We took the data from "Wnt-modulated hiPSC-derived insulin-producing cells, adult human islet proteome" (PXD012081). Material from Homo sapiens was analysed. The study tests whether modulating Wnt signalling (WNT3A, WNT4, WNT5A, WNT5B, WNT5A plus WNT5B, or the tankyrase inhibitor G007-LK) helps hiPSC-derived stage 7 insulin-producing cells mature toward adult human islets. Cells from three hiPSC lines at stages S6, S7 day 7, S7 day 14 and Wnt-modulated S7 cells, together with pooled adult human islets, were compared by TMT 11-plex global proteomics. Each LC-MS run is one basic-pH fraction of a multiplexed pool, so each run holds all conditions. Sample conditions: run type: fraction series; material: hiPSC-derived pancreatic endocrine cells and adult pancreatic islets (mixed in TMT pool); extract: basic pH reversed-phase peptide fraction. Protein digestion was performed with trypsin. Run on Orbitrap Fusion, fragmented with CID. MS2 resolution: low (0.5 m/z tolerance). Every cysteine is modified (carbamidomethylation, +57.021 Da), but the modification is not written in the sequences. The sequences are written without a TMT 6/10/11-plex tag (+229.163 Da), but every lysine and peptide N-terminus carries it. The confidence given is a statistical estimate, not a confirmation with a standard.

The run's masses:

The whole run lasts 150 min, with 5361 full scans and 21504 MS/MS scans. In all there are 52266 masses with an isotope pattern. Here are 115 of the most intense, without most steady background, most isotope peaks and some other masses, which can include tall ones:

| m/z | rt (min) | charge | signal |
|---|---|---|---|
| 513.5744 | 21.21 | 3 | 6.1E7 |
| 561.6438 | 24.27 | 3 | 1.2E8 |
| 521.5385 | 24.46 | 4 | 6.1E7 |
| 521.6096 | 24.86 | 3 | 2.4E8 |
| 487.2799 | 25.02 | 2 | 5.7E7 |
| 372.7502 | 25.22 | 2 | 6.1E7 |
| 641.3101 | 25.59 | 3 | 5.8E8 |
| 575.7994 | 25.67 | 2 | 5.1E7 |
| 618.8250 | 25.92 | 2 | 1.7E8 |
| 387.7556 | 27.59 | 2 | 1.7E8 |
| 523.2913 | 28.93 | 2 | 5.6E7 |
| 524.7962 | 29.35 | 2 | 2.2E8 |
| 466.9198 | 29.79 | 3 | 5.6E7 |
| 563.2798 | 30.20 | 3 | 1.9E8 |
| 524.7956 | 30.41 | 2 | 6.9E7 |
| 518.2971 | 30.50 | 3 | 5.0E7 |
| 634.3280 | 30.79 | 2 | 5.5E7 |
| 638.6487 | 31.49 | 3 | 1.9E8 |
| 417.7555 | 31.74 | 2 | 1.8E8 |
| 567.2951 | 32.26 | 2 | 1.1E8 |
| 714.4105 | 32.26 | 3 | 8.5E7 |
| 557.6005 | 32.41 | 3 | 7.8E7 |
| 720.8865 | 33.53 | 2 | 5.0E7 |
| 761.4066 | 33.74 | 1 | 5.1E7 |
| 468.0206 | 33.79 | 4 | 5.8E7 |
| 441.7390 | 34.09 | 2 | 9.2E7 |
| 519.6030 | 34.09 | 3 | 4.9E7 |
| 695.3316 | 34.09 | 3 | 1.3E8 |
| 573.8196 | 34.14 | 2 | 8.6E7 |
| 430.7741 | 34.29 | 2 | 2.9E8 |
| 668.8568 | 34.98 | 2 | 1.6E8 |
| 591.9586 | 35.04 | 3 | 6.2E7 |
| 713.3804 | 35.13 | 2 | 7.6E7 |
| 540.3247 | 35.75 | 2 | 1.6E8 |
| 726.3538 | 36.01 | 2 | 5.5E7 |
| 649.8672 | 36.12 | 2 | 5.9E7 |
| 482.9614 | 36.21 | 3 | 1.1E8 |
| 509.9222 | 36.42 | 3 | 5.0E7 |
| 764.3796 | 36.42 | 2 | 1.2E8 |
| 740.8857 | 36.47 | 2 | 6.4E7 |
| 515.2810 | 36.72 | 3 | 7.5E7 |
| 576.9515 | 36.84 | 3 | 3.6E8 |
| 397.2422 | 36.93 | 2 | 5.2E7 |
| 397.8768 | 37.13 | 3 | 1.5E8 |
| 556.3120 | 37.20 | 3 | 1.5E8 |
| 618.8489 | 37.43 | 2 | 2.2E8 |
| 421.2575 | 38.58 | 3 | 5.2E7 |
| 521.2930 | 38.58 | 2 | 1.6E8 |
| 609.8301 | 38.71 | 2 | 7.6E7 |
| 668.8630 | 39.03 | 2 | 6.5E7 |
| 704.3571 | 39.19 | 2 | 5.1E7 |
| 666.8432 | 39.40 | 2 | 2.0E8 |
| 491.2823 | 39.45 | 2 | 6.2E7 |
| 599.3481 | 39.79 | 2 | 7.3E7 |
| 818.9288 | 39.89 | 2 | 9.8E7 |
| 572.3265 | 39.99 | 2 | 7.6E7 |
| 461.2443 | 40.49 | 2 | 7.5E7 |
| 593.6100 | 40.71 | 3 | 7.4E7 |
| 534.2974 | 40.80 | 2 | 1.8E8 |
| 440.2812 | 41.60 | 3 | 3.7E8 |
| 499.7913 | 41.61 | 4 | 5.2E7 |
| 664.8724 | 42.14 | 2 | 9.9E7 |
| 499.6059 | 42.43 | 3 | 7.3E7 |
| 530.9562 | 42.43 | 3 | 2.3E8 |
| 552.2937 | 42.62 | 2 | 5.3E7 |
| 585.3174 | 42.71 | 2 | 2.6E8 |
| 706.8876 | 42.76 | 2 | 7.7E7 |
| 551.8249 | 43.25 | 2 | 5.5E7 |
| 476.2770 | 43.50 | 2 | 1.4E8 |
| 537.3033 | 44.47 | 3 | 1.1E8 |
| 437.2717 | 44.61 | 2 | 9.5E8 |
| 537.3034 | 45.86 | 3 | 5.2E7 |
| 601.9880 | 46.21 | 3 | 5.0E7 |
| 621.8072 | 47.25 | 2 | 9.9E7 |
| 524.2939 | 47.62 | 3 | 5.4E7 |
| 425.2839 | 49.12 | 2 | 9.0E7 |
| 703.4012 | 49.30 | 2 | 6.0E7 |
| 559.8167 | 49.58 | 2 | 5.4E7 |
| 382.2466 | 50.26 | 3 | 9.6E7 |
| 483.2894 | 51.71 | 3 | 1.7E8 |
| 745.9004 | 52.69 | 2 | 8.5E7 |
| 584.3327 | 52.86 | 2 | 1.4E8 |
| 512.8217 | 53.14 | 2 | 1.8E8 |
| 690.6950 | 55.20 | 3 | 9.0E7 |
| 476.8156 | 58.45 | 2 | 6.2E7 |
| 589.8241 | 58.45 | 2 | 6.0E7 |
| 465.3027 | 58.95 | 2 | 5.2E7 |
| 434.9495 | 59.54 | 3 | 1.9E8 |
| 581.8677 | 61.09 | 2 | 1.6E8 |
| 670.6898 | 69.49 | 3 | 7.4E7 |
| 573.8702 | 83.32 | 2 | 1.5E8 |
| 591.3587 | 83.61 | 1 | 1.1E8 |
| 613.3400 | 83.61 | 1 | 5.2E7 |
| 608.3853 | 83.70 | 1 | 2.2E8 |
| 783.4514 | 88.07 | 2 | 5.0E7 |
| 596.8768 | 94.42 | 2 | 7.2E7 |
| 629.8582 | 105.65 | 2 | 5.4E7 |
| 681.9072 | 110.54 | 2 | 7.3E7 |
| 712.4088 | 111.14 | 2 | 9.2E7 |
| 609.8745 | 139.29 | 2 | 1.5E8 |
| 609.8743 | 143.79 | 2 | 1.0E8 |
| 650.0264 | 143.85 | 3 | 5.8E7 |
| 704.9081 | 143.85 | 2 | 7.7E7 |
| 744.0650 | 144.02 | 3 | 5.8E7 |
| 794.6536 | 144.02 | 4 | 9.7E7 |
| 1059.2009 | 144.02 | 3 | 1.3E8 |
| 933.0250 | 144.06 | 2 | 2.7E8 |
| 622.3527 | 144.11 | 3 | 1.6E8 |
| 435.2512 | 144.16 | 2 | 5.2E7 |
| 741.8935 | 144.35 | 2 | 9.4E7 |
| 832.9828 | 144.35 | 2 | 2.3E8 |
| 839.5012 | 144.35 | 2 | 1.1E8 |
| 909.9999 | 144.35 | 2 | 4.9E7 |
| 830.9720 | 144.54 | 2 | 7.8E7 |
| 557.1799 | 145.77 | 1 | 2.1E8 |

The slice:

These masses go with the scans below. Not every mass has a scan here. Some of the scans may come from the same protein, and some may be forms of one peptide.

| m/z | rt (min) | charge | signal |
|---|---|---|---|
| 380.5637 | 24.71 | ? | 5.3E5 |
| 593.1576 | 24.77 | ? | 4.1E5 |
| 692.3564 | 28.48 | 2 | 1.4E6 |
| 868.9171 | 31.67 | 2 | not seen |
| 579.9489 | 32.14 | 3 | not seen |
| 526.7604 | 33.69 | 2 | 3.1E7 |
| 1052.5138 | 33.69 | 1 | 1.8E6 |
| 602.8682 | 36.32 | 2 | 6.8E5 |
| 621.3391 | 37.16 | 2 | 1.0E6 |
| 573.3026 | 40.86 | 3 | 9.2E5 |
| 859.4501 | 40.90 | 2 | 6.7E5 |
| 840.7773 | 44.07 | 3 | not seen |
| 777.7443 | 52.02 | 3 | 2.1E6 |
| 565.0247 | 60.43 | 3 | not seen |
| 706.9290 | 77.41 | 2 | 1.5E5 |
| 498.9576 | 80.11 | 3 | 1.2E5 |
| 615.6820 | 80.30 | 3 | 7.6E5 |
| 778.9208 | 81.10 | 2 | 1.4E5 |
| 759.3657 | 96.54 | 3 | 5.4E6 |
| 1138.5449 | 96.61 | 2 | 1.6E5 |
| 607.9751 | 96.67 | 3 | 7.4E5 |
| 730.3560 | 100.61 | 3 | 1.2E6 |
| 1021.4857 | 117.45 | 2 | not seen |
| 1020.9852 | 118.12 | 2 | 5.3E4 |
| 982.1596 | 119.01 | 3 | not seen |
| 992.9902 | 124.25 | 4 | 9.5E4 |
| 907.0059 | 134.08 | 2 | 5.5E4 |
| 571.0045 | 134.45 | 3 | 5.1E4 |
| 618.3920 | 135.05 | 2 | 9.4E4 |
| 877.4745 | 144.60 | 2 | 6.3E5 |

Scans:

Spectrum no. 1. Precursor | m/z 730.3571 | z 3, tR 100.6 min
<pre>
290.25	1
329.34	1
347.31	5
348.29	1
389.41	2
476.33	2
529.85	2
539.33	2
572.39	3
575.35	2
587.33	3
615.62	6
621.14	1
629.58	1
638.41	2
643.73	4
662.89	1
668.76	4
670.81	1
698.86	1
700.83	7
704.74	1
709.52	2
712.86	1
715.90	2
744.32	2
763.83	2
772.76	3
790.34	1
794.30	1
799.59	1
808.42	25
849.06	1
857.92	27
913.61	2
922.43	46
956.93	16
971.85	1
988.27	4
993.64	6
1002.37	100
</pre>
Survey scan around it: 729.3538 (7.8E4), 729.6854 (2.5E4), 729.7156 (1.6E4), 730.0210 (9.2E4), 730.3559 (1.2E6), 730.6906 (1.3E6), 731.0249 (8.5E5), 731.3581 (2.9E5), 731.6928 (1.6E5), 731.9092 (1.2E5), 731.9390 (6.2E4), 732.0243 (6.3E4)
Ions assigned: 347.31 -> y3, 575.35 -> y5, 643.73 -> b9++, 744.32 -> b11++, 772.76 -> b12++, 857.92 -> b14++, 922.43 -> b15++, 1002.37 -> b16++
Match: HPHDIIDDINSGAVECPA (99%)

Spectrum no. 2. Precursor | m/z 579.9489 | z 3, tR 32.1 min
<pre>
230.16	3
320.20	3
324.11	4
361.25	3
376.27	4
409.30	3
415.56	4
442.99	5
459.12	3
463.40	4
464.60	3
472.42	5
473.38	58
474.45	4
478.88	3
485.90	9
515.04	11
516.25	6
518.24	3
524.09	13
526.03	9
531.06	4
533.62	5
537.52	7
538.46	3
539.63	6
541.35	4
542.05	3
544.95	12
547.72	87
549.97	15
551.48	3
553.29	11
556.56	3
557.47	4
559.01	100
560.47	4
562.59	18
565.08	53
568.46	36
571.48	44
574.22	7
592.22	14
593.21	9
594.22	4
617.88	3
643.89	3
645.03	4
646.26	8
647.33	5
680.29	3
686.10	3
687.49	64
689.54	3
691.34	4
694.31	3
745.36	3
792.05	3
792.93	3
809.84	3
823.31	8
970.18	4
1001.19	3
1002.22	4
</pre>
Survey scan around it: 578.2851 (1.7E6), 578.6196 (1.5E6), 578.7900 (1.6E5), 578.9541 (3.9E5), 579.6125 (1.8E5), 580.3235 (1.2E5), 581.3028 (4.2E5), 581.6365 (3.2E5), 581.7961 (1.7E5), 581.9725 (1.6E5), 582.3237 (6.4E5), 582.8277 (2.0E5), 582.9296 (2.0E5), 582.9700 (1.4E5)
Ions assigned: 361.25 -> y3, 473.38 -> b6++, 515.04 -> b7-H2O++, 518.24 -> b2, 524.09 -> b7++, 592.22 -> y5, 646.26 -> b3, 691.34 -> y6
Match: QCQPSDTVCASVR with an M+1 precursor (75%)

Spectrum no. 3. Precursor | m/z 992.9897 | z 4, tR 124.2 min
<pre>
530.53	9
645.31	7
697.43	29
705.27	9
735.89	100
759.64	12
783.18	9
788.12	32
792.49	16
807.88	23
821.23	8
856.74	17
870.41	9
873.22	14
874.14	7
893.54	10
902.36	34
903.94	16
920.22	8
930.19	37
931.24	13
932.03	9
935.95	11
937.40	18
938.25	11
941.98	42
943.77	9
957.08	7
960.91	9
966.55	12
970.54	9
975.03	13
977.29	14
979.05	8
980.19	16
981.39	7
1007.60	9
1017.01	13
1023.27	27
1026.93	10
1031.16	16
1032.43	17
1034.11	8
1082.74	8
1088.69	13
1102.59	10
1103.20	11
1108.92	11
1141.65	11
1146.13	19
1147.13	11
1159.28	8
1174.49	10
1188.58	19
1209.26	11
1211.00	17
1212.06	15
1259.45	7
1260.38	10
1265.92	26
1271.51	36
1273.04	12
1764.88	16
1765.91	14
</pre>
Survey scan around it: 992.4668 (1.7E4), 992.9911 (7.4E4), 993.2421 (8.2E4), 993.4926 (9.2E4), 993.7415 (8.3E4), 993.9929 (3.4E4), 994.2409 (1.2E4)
Ions assigned: 705.27 -> y6, 792.49 -> b15+++, 821.23 -> b16+++, 870.41 -> b17+++, 873.22 -> y8, 874.14 -> y8 13C, 902.36 -> b6, 903.94 -> y21+++, 930.19 -> y9, 931.24 -> y9 13C, 937.40 -> b19+++, 941.98 -> y22+++, 980.19 -> y23+++ or b20+++, 1023.27 -> y24+++, 1031.16 -> b7 or y10, 1146.13 -> b8, 1147.13 -> b8 13C, 1159.28 -> y11, 1174.49 -> b26+++, 1260.38 -> b9
Match: DEALEDEDNKKDDGISFSNQTGPAWAGSER (99%)

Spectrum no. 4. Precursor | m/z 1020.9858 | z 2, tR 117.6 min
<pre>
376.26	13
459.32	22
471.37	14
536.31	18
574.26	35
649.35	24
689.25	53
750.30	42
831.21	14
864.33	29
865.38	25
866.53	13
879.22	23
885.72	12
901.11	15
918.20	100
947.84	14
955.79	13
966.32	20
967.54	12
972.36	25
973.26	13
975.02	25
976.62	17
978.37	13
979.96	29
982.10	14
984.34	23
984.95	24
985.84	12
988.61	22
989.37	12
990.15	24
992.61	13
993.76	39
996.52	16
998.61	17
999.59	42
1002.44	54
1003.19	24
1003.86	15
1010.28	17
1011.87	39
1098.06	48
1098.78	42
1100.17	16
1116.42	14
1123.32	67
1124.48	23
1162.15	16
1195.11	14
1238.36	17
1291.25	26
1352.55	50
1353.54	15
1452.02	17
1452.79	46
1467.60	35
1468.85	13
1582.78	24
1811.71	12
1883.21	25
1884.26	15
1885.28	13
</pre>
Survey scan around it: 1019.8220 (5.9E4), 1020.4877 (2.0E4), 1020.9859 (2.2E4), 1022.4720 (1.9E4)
Ions assigned: 376.26 -> y1, 459.32 -> b2, 536.31 -> y2, 574.26 -> b3, 649.35 -> y3, 689.25 -> b4, 750.30 -> y4, 879.22 -> y5, 901.11 -> b6-NH3, 918.20 -> b6, 1010.28 -> y6, 1011.87 -> precursor-H2O++, 1123.32 -> y7, 1124.48 -> y7 13C, 1162.15 -> b8, 1238.36 -> y8, 1291.25 -> b9, 1352.55 -> y9, 1353.54 -> y9 13C, 1467.60 -> y10, 1582.78 -> y11
Match: NDDDNDIMETLCK (99%)

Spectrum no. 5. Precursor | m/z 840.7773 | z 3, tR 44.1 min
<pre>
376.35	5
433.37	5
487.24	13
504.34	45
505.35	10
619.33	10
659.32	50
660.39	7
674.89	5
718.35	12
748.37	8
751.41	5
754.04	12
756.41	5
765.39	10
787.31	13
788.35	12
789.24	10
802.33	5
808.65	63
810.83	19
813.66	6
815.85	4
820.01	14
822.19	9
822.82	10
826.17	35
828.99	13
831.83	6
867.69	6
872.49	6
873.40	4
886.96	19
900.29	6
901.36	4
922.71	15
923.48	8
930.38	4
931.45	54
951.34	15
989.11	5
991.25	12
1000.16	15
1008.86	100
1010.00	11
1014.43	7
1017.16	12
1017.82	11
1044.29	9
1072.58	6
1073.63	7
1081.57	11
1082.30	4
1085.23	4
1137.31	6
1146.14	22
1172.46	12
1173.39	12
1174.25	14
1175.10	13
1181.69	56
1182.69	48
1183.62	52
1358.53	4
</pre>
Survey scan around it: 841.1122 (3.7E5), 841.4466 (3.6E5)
Ions assigned: 376.35 -> y1, 433.37 -> y2, 487.24 -> b3, 504.34 -> y3, 505.35 -> y3 13C, 619.33 -> y4, 659.32 -> b5, 660.39 -> b5 13C, 674.89 -> y8++, 718.35 -> y9++, 748.37 -> y5, 754.04 -> y10++, 756.41 -> b11-H2O++, 765.39 -> b11++, 787.31 -> b6, 810.83 -> y11++, 822.82 -> b12++, 867.69 -> y12++, 872.49 -> a7, 886.96 -> b13++, 900.29 -> b7, 901.36 -> b7 13C, 931.45 -> y13++, 951.34 -> b14++, 989.11 -> y14++, 1000.16 -> b15-H2O++, 1008.86 -> b15++, 1014.43 -> b8, 1017.82 -> y15++, 1044.29 -> b16++, 1082.30 -> y16++, 1172.46 -> b10
Match: GAEGDQINASKNEEDAGK (99%)

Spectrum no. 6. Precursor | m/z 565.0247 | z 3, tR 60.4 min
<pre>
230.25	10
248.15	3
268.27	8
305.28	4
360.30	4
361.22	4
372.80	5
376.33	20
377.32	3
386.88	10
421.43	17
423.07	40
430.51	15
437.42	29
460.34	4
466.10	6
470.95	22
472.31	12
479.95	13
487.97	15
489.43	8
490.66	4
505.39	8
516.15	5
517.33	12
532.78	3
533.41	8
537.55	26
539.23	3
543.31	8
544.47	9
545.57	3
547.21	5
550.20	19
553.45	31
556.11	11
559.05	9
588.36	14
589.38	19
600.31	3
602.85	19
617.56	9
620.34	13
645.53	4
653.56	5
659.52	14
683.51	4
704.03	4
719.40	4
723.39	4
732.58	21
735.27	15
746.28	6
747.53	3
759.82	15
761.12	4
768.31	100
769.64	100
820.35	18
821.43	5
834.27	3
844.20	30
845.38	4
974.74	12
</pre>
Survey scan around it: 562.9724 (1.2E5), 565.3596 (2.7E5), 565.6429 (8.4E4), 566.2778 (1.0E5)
Ions assigned: 360.30 -> a2, 376.33 -> y1, 377.32 -> y1 13C, 437.42 -> b4++, 472.31 -> y2-NH3, 489.43 -> y2, 543.31 -> y3-NH3, 589.38 -> y6++, 602.85 -> b7++, 653.56 -> y7++, 659.52 -> b8++, 704.03 -> y8++, 723.39 -> y4, 820.35 -> y5, 821.43 -> y5 13C
Match: GTQKPYALK (90%)

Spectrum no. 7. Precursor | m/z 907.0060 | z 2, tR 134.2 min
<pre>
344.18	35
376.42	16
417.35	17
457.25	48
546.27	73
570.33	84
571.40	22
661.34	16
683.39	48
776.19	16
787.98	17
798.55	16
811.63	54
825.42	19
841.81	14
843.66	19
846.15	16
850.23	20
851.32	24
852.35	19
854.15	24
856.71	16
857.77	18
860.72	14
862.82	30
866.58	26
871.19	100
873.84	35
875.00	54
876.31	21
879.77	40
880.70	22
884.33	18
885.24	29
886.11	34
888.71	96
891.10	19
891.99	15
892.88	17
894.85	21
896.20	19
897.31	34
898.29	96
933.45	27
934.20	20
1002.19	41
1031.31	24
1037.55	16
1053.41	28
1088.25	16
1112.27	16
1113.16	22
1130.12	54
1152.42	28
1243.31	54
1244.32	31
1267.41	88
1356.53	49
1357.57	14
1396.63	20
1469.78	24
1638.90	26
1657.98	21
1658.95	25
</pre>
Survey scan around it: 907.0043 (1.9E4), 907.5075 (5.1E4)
Ions assigned: 344.18 -> b1, 417.35 -> y3, 457.25 -> b2, 546.27 -> y4, 570.33 -> b3, 571.40 -> b3 13C, 661.34 -> y5, 683.39 -> b4, 811.63 -> b5, 898.29 -> precursor-H2O++, 1002.19 -> y8, 1053.41 -> b7, 1130.12 -> y9, 1152.42 -> b8, 1243.31 -> y10, 1244.32 -> y10 13C, 1267.41 -> b9, 1356.53 -> y11, 1357.57 -> y11 13C, 1396.63 -> b10, 1469.78 -> y12, 1638.90 -> b12
Match: NLLLQNQVDELER (99%)

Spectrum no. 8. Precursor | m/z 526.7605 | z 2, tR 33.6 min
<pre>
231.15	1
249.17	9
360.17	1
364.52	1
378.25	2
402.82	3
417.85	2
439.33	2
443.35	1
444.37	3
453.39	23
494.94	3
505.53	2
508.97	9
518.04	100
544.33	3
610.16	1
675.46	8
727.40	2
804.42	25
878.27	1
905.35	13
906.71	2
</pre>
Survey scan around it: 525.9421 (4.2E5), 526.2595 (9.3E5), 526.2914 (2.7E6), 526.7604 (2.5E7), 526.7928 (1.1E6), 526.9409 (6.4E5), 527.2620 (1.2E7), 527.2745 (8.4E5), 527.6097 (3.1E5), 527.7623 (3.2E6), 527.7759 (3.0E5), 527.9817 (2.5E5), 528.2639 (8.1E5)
Ions assigned: 249.17 -> y2, 378.25 -> y3, 508.97 -> y4, 518.04 -> precursor-H2O++, 544.33 -> b3, 675.46 -> b4, 804.42 -> b5, 905.35 -> b6
Match: NVTMETE (99%)

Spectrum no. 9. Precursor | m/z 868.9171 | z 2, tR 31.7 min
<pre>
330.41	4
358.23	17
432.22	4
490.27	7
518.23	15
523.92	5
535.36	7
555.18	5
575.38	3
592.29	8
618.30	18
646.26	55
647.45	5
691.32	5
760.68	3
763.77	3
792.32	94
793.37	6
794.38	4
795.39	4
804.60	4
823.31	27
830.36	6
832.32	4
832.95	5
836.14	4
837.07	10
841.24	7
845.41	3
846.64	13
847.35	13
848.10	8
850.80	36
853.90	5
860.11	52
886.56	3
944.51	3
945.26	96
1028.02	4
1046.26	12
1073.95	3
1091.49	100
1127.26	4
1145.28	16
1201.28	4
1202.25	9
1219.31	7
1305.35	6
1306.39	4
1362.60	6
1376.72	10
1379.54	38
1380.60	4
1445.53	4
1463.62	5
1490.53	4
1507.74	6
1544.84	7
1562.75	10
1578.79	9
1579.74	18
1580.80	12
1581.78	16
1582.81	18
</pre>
Ions assigned: 358.23 -> b1, 432.22 -> y4, 490.27 -> a2, 518.23 -> b2, 592.29 -> y5, 618.30 -> a3, 646.26 -> b3, 647.45 -> b3 13C, 691.32 -> y6, 792.32 -> y7, 793.37 -> y7 13C, 830.36 -> b5, 860.11 -> precursor-H2O++, 945.26 -> b6, 1091.49 -> y10, 1362.60 -> y12-NH3, 1376.72 -> b10, 1379.54 -> y12, 1380.60 -> y12 13C, 1445.53 -> b11-H2O, 1463.62 -> b11, 1562.75 -> b12
Match: QCQPSDTVCASVR (99%)

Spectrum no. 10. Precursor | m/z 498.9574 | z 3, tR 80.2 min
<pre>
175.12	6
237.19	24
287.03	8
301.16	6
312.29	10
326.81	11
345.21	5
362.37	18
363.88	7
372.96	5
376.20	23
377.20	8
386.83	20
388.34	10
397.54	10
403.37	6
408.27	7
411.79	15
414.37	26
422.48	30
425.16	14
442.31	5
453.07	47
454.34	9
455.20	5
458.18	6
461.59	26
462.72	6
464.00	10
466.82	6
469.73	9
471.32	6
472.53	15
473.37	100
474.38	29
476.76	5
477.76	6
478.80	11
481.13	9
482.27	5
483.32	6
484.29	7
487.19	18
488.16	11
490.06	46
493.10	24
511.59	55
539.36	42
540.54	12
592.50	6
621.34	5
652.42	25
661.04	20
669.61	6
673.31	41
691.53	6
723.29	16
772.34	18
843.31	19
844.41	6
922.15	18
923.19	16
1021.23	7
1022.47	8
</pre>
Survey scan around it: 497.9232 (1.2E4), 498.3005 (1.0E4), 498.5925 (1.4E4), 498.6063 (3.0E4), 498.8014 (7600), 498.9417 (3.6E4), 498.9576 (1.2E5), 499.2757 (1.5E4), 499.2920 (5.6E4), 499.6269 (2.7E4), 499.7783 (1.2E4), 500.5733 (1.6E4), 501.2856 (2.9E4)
Ions assigned: 175.12 -> y1, 301.16 -> b1, 312.29 -> y2, 362.37 -> y6++, 386.83 -> b6++, 408.27 -> y3-NH3, 411.79 -> y7++, 414.37 -> b2, 422.48 -> b7++, 425.16 -> y3, 469.73 -> y8++ or b8-H2O++, 473.37 -> a3, 478.80 -> b8++, 483.32 -> b3-H2O, 493.10 -> precursor-H2O+++, 539.36 -> y4, 540.54 -> y4 13C, 592.50 -> b10++, 652.42 -> y5, 661.04 -> b11++, 673.31 -> b5, 723.29 -> y6, 772.34 -> b6, 843.31 -> b7, 844.41 -> b7 13C
Match: ALSGDVALNIHR (99%)

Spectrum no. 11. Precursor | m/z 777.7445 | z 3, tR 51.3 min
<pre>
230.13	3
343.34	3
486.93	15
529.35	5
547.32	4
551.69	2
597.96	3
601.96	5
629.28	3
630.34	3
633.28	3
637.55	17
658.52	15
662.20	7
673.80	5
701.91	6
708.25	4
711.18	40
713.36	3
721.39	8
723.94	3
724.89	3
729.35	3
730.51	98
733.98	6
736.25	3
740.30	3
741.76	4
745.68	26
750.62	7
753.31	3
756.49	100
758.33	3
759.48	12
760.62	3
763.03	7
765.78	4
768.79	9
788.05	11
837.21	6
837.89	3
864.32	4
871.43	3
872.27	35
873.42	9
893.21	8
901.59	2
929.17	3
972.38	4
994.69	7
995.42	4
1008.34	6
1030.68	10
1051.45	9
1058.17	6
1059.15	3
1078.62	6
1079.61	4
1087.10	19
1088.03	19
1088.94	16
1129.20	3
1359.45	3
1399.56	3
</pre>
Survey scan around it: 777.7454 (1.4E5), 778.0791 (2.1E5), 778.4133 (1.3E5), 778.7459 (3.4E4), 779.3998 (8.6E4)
Ions assigned: 343.34 -> b1, 486.93 -> y6++, 529.35 -> b3, 629.28 -> y3, 637.55 -> y9++, 658.52 -> b4, 701.91 -> y10++, 723.94 -> b12++, 730.51 -> y11++, 788.05 -> y12++ or b13++, 872.27 -> b6, 873.42 -> b6 13C, 893.21 -> y14-H2O++, 1030.68 -> b15++
Match: LGEEVN(deam)GEATESQQKPR (98%)

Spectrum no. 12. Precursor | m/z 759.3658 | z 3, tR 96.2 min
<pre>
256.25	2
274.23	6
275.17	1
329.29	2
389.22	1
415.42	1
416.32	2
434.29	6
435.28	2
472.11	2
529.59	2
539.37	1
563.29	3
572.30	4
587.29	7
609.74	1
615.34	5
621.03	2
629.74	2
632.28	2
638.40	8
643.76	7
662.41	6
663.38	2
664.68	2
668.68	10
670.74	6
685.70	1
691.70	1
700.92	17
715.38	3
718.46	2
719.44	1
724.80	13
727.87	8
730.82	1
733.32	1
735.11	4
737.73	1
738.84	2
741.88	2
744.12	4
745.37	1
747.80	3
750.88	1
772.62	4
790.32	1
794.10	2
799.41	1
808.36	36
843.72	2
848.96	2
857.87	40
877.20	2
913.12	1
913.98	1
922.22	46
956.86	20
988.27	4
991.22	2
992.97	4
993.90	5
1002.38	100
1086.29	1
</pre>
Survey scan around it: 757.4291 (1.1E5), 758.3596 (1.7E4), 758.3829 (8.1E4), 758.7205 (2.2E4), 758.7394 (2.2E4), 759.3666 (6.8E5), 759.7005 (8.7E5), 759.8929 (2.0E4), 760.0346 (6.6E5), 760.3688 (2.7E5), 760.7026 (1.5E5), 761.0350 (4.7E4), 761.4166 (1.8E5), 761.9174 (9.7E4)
Compared with scan 1, the neutral mass is about 87.03 Da heavier. The peaks in common include that scan's b9++, b11++, b14++, b15++ and b16++. Moved by the same mass: scan 1's y3 to 434.29 (y4 here), y5 to 662.41 (y6 here).
Ions assigned: 274.23 -> y3, 434.29 -> y4, 435.28 -> y4 13C, 529.59 -> b7++, 563.29 -> y5, 643.76 -> b9++, 662.41 -> y6, 663.38 -> y6 13C, 668.68 -> b16+++, 724.80 -> b18+++, 735.11 -> b11-H2O++, 744.12 -> b11++, 808.36 -> b13++, 857.87 -> b14++, 922.22 -> b15++, 1002.38 -> b16++
Match: HPHDIIDDINSGAVECPAS (99%)

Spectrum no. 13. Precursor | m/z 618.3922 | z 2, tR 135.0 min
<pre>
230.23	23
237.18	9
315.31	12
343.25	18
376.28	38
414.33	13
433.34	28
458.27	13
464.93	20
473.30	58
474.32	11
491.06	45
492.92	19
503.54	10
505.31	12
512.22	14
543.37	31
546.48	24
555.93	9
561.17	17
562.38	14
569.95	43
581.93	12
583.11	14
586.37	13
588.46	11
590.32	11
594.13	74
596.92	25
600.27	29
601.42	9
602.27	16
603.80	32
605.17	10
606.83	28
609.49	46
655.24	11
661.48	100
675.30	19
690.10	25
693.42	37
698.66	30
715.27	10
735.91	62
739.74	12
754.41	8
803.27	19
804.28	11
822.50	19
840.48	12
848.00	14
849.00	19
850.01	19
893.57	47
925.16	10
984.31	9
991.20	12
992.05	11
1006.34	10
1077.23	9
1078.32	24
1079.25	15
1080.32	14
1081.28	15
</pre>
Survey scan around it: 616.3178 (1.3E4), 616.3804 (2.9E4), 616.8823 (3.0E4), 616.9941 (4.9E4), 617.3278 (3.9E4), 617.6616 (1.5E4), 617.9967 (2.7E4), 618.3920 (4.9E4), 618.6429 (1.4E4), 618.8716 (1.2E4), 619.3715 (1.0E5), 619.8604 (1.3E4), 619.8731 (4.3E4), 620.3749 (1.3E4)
Ions assigned: 315.31 -> a1, 343.25 -> b1, 376.28 -> y1, 414.33 -> b2, 433.34 -> y2, 543.37 -> b3, 546.48 -> y3, 609.49 -> precursor-H2O++, 693.42 -> y4, 822.50 -> y5, 893.57 -> y6
Match: LAEFIGK (99%)

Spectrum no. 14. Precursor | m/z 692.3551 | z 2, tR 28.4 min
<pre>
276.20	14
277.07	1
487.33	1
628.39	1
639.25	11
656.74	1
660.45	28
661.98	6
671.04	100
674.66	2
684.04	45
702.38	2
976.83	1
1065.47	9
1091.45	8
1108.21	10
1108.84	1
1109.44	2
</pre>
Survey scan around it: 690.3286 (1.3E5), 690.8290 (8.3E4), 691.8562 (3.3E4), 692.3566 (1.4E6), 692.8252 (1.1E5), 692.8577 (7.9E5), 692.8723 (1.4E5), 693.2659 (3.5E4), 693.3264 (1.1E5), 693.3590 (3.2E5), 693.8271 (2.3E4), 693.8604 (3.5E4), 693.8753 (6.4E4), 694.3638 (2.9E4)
Ions assigned: none
Match: no reliable match

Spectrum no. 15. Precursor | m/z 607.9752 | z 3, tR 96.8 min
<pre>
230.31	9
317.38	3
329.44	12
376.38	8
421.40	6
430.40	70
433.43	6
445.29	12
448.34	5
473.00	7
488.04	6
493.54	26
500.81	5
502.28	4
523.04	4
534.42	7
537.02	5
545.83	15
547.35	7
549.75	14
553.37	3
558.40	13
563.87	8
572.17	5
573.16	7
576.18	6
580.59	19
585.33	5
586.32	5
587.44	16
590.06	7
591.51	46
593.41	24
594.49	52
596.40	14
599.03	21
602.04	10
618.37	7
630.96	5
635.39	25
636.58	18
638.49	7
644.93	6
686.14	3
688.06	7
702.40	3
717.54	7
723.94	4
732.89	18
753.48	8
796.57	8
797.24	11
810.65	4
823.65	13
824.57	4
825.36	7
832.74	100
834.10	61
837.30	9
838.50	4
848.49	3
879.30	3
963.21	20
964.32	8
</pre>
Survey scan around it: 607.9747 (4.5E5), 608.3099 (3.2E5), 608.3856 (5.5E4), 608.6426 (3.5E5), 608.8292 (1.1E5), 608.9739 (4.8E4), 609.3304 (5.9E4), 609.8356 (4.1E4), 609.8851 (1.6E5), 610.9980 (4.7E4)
Ions assigned: 317.38 -> b1, 376.38 -> y1, 430.40 -> y6++, 433.43 -> y2, 448.34 -> b2, 534.42 -> y3, 547.35 -> b3, 553.37 -> y8++, 594.49 -> b9++, 602.04 -> precursor-H2O+++, 635.39 -> y4, 638.49 -> y10++, 644.93 -> b10++, 688.06 -> y11++, 717.54 -> b5, 723.94 -> b12++, 753.48 -> y12++, 848.49 -> b6
Match: SMVAVMDSDTTGK and a sodium ion in place of a proton (+21.982 Da), position not fixed by the fragments (90%)

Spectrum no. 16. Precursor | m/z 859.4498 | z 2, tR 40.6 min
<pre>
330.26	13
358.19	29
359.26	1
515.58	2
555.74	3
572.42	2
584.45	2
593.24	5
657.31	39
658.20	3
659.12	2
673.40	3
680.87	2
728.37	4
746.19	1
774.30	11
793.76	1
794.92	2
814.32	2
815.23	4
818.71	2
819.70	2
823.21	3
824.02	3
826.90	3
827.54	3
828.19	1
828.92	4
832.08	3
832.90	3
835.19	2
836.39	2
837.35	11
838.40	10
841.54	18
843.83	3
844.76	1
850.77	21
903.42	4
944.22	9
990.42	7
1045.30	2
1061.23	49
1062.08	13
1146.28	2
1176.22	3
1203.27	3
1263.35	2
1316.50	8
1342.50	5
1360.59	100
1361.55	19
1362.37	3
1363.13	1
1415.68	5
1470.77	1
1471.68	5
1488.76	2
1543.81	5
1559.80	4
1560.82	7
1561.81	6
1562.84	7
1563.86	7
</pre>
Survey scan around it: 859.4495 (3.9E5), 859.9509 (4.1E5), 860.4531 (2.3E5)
Ions assigned: 330.26 -> a1, 358.19 -> b1, 359.26 -> b1 13C, 572.42 -> y5, 657.31 -> b4, 658.20 -> b4 13C, 673.40 -> y6, 728.37 -> b5, 774.30 -> y7, 815.23 -> b6, 903.42 -> y8, 944.22 -> b7, 990.42 -> y9, 1045.30 -> b8, 1061.23 -> y10, 1062.08 -> y10 13C, 1146.28 -> b9, 1263.35 -> y12, 1316.50 -> b11, 1342.50 -> y13-H2O, 1360.59 -> y13, 1361.55 -> y13 13C, 1415.68 -> b12, 1543.81 -> b13
Match: QPSDASETTGLVQR (99%)

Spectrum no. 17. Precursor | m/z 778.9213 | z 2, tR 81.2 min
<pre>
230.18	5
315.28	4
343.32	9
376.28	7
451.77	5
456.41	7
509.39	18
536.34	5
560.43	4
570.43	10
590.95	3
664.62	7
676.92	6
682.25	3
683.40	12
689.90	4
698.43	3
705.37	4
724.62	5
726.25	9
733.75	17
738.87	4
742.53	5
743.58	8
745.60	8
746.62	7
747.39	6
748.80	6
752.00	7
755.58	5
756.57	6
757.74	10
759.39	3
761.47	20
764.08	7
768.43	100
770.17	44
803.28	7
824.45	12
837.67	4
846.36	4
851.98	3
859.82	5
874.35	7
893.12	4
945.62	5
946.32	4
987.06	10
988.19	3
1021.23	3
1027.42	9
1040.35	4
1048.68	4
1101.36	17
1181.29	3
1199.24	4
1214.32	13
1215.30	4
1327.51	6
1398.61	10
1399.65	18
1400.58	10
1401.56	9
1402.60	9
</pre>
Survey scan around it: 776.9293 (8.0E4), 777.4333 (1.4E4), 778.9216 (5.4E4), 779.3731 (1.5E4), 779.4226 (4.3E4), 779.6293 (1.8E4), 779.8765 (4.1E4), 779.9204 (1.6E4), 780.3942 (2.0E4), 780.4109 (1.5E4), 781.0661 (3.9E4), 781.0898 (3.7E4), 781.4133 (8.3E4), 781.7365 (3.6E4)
Ions assigned: 315.28 -> a1, 343.32 -> b1, 376.28 -> y1, 456.41 -> b2, 536.34 -> y2, 570.43 -> b3, 770.17 -> precursor-H2O++, 824.45 -> y4, 1101.36 -> y6
Match: LLNYCQCK (99%)

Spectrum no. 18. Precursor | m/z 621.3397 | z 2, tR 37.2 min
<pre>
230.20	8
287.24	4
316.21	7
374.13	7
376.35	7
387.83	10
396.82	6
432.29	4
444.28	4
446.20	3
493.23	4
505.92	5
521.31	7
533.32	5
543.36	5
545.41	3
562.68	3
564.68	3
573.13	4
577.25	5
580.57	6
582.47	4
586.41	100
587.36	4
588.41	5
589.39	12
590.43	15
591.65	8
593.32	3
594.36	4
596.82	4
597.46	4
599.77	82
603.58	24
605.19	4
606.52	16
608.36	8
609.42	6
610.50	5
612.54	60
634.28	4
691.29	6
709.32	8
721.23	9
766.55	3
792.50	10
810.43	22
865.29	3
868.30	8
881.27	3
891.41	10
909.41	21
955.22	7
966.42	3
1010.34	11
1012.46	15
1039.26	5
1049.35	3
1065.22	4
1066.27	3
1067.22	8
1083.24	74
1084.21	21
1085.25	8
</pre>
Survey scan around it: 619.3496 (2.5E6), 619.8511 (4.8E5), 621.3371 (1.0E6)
Ions assigned: 287.24 -> b1, 374.13 -> b2, 432.29 -> y4, 493.23 -> a3, 521.31 -> b3, 533.32 -> y5, 590.43 -> b4-H2O, 608.36 -> b4, 612.54 -> precursor-H2O++, 634.28 -> y6, 691.29 -> b5-H2O, 709.32 -> b5, 721.23 -> y7, 792.50 -> b6-H2O, 810.43 -> b6, 868.30 -> y8, 891.41 -> b7-H2O, 909.41 -> b7, 1010.34 -> b8, 1049.35 -> b9-H2O
Match: GSFSTTVTGR (99%)

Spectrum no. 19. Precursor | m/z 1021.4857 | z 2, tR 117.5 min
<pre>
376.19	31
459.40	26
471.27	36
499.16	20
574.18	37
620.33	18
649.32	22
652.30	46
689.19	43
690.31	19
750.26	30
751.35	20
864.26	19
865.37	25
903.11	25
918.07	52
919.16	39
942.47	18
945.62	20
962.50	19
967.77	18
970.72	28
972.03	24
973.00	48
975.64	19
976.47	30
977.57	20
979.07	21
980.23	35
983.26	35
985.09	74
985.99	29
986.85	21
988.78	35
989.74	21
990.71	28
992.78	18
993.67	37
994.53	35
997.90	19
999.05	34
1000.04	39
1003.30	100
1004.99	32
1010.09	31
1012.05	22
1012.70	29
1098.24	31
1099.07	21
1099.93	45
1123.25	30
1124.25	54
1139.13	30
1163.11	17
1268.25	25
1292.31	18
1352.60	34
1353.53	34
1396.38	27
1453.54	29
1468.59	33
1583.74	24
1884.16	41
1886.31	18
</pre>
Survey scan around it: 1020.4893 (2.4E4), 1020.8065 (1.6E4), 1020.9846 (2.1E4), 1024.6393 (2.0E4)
Ions assigned: 376.19 -> y1, 574.18 -> b3, 649.32 -> y3, 689.19 -> b4, 690.31 -> b4 13C, 750.26 -> y4, 1012.05 -> precursor-H2O++, 1012.70 -> precursor-NH3++, 1352.60 -> y9, 1353.53 -> y9 13C
Match: NDDDNDIMETLCK with an M+1 precursor (70%); NDDDN(deam)DIMETLCK (25%)

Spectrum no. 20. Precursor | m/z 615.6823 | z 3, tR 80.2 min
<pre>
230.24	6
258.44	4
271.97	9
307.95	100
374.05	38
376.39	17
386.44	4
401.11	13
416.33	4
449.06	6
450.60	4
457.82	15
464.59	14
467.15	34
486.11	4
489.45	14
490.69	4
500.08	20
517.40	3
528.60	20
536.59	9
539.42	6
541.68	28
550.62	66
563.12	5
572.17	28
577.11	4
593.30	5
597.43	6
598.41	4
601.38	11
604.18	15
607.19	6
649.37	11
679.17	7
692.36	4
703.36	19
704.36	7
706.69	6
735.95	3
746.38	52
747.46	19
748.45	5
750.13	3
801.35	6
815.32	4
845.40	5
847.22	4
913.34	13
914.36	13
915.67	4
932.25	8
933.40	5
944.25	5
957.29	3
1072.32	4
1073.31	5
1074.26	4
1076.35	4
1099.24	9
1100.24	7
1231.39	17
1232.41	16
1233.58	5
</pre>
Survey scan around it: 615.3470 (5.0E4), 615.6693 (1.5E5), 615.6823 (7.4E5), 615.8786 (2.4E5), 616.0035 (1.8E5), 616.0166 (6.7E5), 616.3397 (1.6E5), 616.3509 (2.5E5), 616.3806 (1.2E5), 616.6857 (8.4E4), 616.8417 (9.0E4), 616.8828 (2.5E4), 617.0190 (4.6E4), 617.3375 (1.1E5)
Ions assigned: 307.95 -> b3++, 374.05 -> y4++, 376.39 -> y1, 464.59 -> b6++, 489.45 -> y2, 500.08 -> b7++, 541.68 -> b8-H2O++ or b8-NH3++, 550.62 -> b8++, 649.37 -> y3, 746.38 -> y4, 747.46 -> y4 13C, 1231.39 -> y9, 1232.41 -> y9 13C
Match: RLDPSEATPCIK (99%)

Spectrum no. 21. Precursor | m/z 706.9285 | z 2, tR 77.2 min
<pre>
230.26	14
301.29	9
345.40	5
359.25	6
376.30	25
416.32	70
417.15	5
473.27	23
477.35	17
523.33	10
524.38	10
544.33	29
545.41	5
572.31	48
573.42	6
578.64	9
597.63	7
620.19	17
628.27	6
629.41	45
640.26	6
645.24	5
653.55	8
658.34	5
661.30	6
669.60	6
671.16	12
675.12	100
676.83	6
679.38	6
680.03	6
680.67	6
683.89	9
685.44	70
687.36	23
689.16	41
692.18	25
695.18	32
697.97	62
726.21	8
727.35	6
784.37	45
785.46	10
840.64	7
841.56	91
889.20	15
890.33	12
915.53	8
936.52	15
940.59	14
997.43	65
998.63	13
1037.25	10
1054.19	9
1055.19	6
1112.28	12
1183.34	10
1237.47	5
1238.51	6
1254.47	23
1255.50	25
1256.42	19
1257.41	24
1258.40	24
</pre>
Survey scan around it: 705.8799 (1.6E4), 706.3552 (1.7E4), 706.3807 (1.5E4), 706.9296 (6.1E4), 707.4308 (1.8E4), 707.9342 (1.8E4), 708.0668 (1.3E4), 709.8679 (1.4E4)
Ions assigned: 301.29 -> b1, 359.25 -> y1-NH3, 376.30 -> y1, 416.32 -> b2, 417.15 -> b2 13C, 473.27 -> b3, 477.35 -> y2, 544.33 -> a4, 572.31 -> b4, 629.41 -> b5, 669.60 -> y4-H2O, 687.36 -> y4, 697.97 -> precursor-H2O++, 784.37 -> y5, 785.46 -> y5 13C, 841.56 -> y6, 936.52 -> b8, 940.59 -> y7
Match: ADGVGPPLTK (99%)

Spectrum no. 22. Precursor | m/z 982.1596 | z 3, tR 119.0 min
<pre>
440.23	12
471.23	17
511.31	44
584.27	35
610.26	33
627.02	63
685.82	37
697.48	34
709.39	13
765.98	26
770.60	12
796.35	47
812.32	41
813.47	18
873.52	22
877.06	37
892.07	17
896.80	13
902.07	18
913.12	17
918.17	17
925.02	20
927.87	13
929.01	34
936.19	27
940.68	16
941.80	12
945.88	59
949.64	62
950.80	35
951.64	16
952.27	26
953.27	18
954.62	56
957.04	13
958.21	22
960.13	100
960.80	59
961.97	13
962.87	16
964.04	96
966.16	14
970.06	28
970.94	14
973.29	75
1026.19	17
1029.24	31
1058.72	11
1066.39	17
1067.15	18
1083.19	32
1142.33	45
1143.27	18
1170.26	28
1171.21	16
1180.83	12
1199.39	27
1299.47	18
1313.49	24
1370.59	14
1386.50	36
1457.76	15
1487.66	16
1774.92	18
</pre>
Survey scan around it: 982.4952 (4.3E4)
Ions assigned: 440.23 -> y3, 471.23 -> b2, 511.31 -> y4, 584.27 -> b3, 610.26 -> y5, 697.48 -> b4, 709.39 -> y6, 796.35 -> y7, 812.32 -> b5, 813.47 -> b5 13C, 873.52 -> y17++, 902.07 -> y18++, 958.21 -> y19++, 960.13 -> b17++, 1026.19 -> y9, 1029.24 -> b7, 1067.15 -> y21++, 1083.19 -> y10, 1142.33 -> b8, 1143.27 -> b8 13C, 1170.26 -> y11, 1171.21 -> y11 13C, 1180.83 -> y23++, 1199.39 -> b9, 1299.47 -> y12, 1313.49 -> b10, 1370.59 -> b11, 1386.50 -> y13, 1457.76 -> b12, 1487.66 -> y14
Match: QLLLDCGLGNGSTSESGTESVVAQHR (99%)

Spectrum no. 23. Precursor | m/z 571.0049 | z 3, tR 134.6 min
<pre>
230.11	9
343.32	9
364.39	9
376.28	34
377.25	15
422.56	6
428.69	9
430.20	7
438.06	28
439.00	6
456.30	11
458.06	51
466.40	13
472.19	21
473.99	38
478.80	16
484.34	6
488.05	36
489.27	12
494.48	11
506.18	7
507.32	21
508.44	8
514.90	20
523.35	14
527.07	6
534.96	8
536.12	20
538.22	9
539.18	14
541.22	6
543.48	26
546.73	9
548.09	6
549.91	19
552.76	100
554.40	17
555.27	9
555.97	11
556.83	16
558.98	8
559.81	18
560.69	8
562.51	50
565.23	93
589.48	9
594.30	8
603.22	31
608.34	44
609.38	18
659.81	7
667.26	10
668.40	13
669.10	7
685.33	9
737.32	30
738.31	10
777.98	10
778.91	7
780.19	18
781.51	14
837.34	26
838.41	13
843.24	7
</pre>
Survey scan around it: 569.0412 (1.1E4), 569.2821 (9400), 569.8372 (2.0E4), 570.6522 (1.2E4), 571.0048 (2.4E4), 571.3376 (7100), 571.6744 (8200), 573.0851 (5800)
Ions assigned: 343.32 -> b1, 376.28 -> y1, 438.06 -> y5++, 466.40 -> y6++, 488.05 -> b7++, 507.32 -> y2, 508.44 -> y2 13C, 552.76 -> b8++, 554.40 -> b3, 565.23 -> precursor-H2O+++, 603.22 -> b9++, 608.34 -> y3, 609.38 -> y3 13C, 667.26 -> b4, 668.40 -> b10++, 737.32 -> y4, 738.31 -> y4 13C
Match: LPNLLGHETMK (99%)

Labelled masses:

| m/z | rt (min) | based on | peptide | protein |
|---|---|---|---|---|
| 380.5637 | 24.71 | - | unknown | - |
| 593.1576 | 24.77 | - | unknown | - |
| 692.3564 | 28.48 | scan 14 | unknown | - |
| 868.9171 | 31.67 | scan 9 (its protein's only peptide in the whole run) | QCQPSDTVCASVR | LY6H (rests on one peptide) |
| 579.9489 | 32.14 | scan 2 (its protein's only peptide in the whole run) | QCQPSDTVCASVR with an M+1 precursor (uncertain) | LY6H, if the peptide is right (rests on one peptide) |
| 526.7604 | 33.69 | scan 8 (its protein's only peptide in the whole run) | NVTMETE | SRP9 (rests on one peptide) |
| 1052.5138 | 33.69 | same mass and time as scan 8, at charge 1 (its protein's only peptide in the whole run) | NVTMETE | SRP9 (rests on one peptide) |
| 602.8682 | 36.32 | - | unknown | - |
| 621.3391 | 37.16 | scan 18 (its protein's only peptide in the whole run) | GSFSTTVTGR | LPA (rests on one peptide) |
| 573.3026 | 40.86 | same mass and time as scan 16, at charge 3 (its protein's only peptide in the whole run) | QPSDASETTGLVQR | ARHGEF11 (rests on one peptide) |
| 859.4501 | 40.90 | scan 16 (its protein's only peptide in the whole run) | QPSDASETTGLVQR | ARHGEF11 (rests on one peptide) |
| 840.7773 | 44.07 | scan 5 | GAEGDQINASKNEEDAGK | HNRNPAB |
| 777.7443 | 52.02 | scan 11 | LGEEVN(deam)GEATESQQKPR | EXD2 |
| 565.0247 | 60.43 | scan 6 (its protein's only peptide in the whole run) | GTQKPYALK | CAMK4 (rests on one peptide) |
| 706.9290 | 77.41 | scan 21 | ADGVGPPLTK | GSTCD |
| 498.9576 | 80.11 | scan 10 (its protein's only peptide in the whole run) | ALSGDVALNIHR | ACOX2 (rests on one peptide) |
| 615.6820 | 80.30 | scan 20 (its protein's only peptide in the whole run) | RLDPSEATPCIK | EBF2 (or a close relative) (rests on one peptide) |
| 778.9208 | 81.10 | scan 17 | LLNYCQCK | AIP |
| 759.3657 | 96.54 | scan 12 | HPHDIIDDINSGAVECPAS | RPL12 |
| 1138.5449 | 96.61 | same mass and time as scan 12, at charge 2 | HPHDIIDDINSGAVECPAS | RPL12 |
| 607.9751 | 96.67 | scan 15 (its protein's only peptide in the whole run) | SMVAVMDSDTTGK with a sodium ion in place of a proton (+21.982 Da) (unlocalised) | CAPNS1 (rests on one peptide) |
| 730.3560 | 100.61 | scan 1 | HPHDIIDDINSGAVECPA | RPL12 |
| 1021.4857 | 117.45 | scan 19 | NDDDNDIMETLCK with an M+1 precursor (uncertain) | SFRP2 |
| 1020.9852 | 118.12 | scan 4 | NDDDNDIMETLCK | SFRP2 |
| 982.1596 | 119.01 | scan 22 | QLLLDCGLGNGSTSESGTESVVAQHR | BTAF1 |
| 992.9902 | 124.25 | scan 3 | DEALEDEDNKKDDGISFSNQTGPAWAGSER | EIF2S2 |
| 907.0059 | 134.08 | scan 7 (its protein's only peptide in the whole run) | NLLLQNQVDELER | LRRC45 (rests on one peptide) |
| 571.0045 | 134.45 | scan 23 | LPNLLGHETMK | SFRP2 |
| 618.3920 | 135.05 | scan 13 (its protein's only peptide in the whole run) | LAEFIGK | SULT1C4 (rests on one peptide) |
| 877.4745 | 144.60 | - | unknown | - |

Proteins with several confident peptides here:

- Scans 1 and 12: 2 peptides of Large ribosomal subunit protein uL11 (RPL12, P30050). These scans cover residues 147-165 of its 165 residues.
- Scans 4, 19 and 23: 2 peptides of Secreted frizzled-related protein 2 (SFRP2, Q96HF1). These scans cover residues 60-70 and 179-191 of its 295 residues.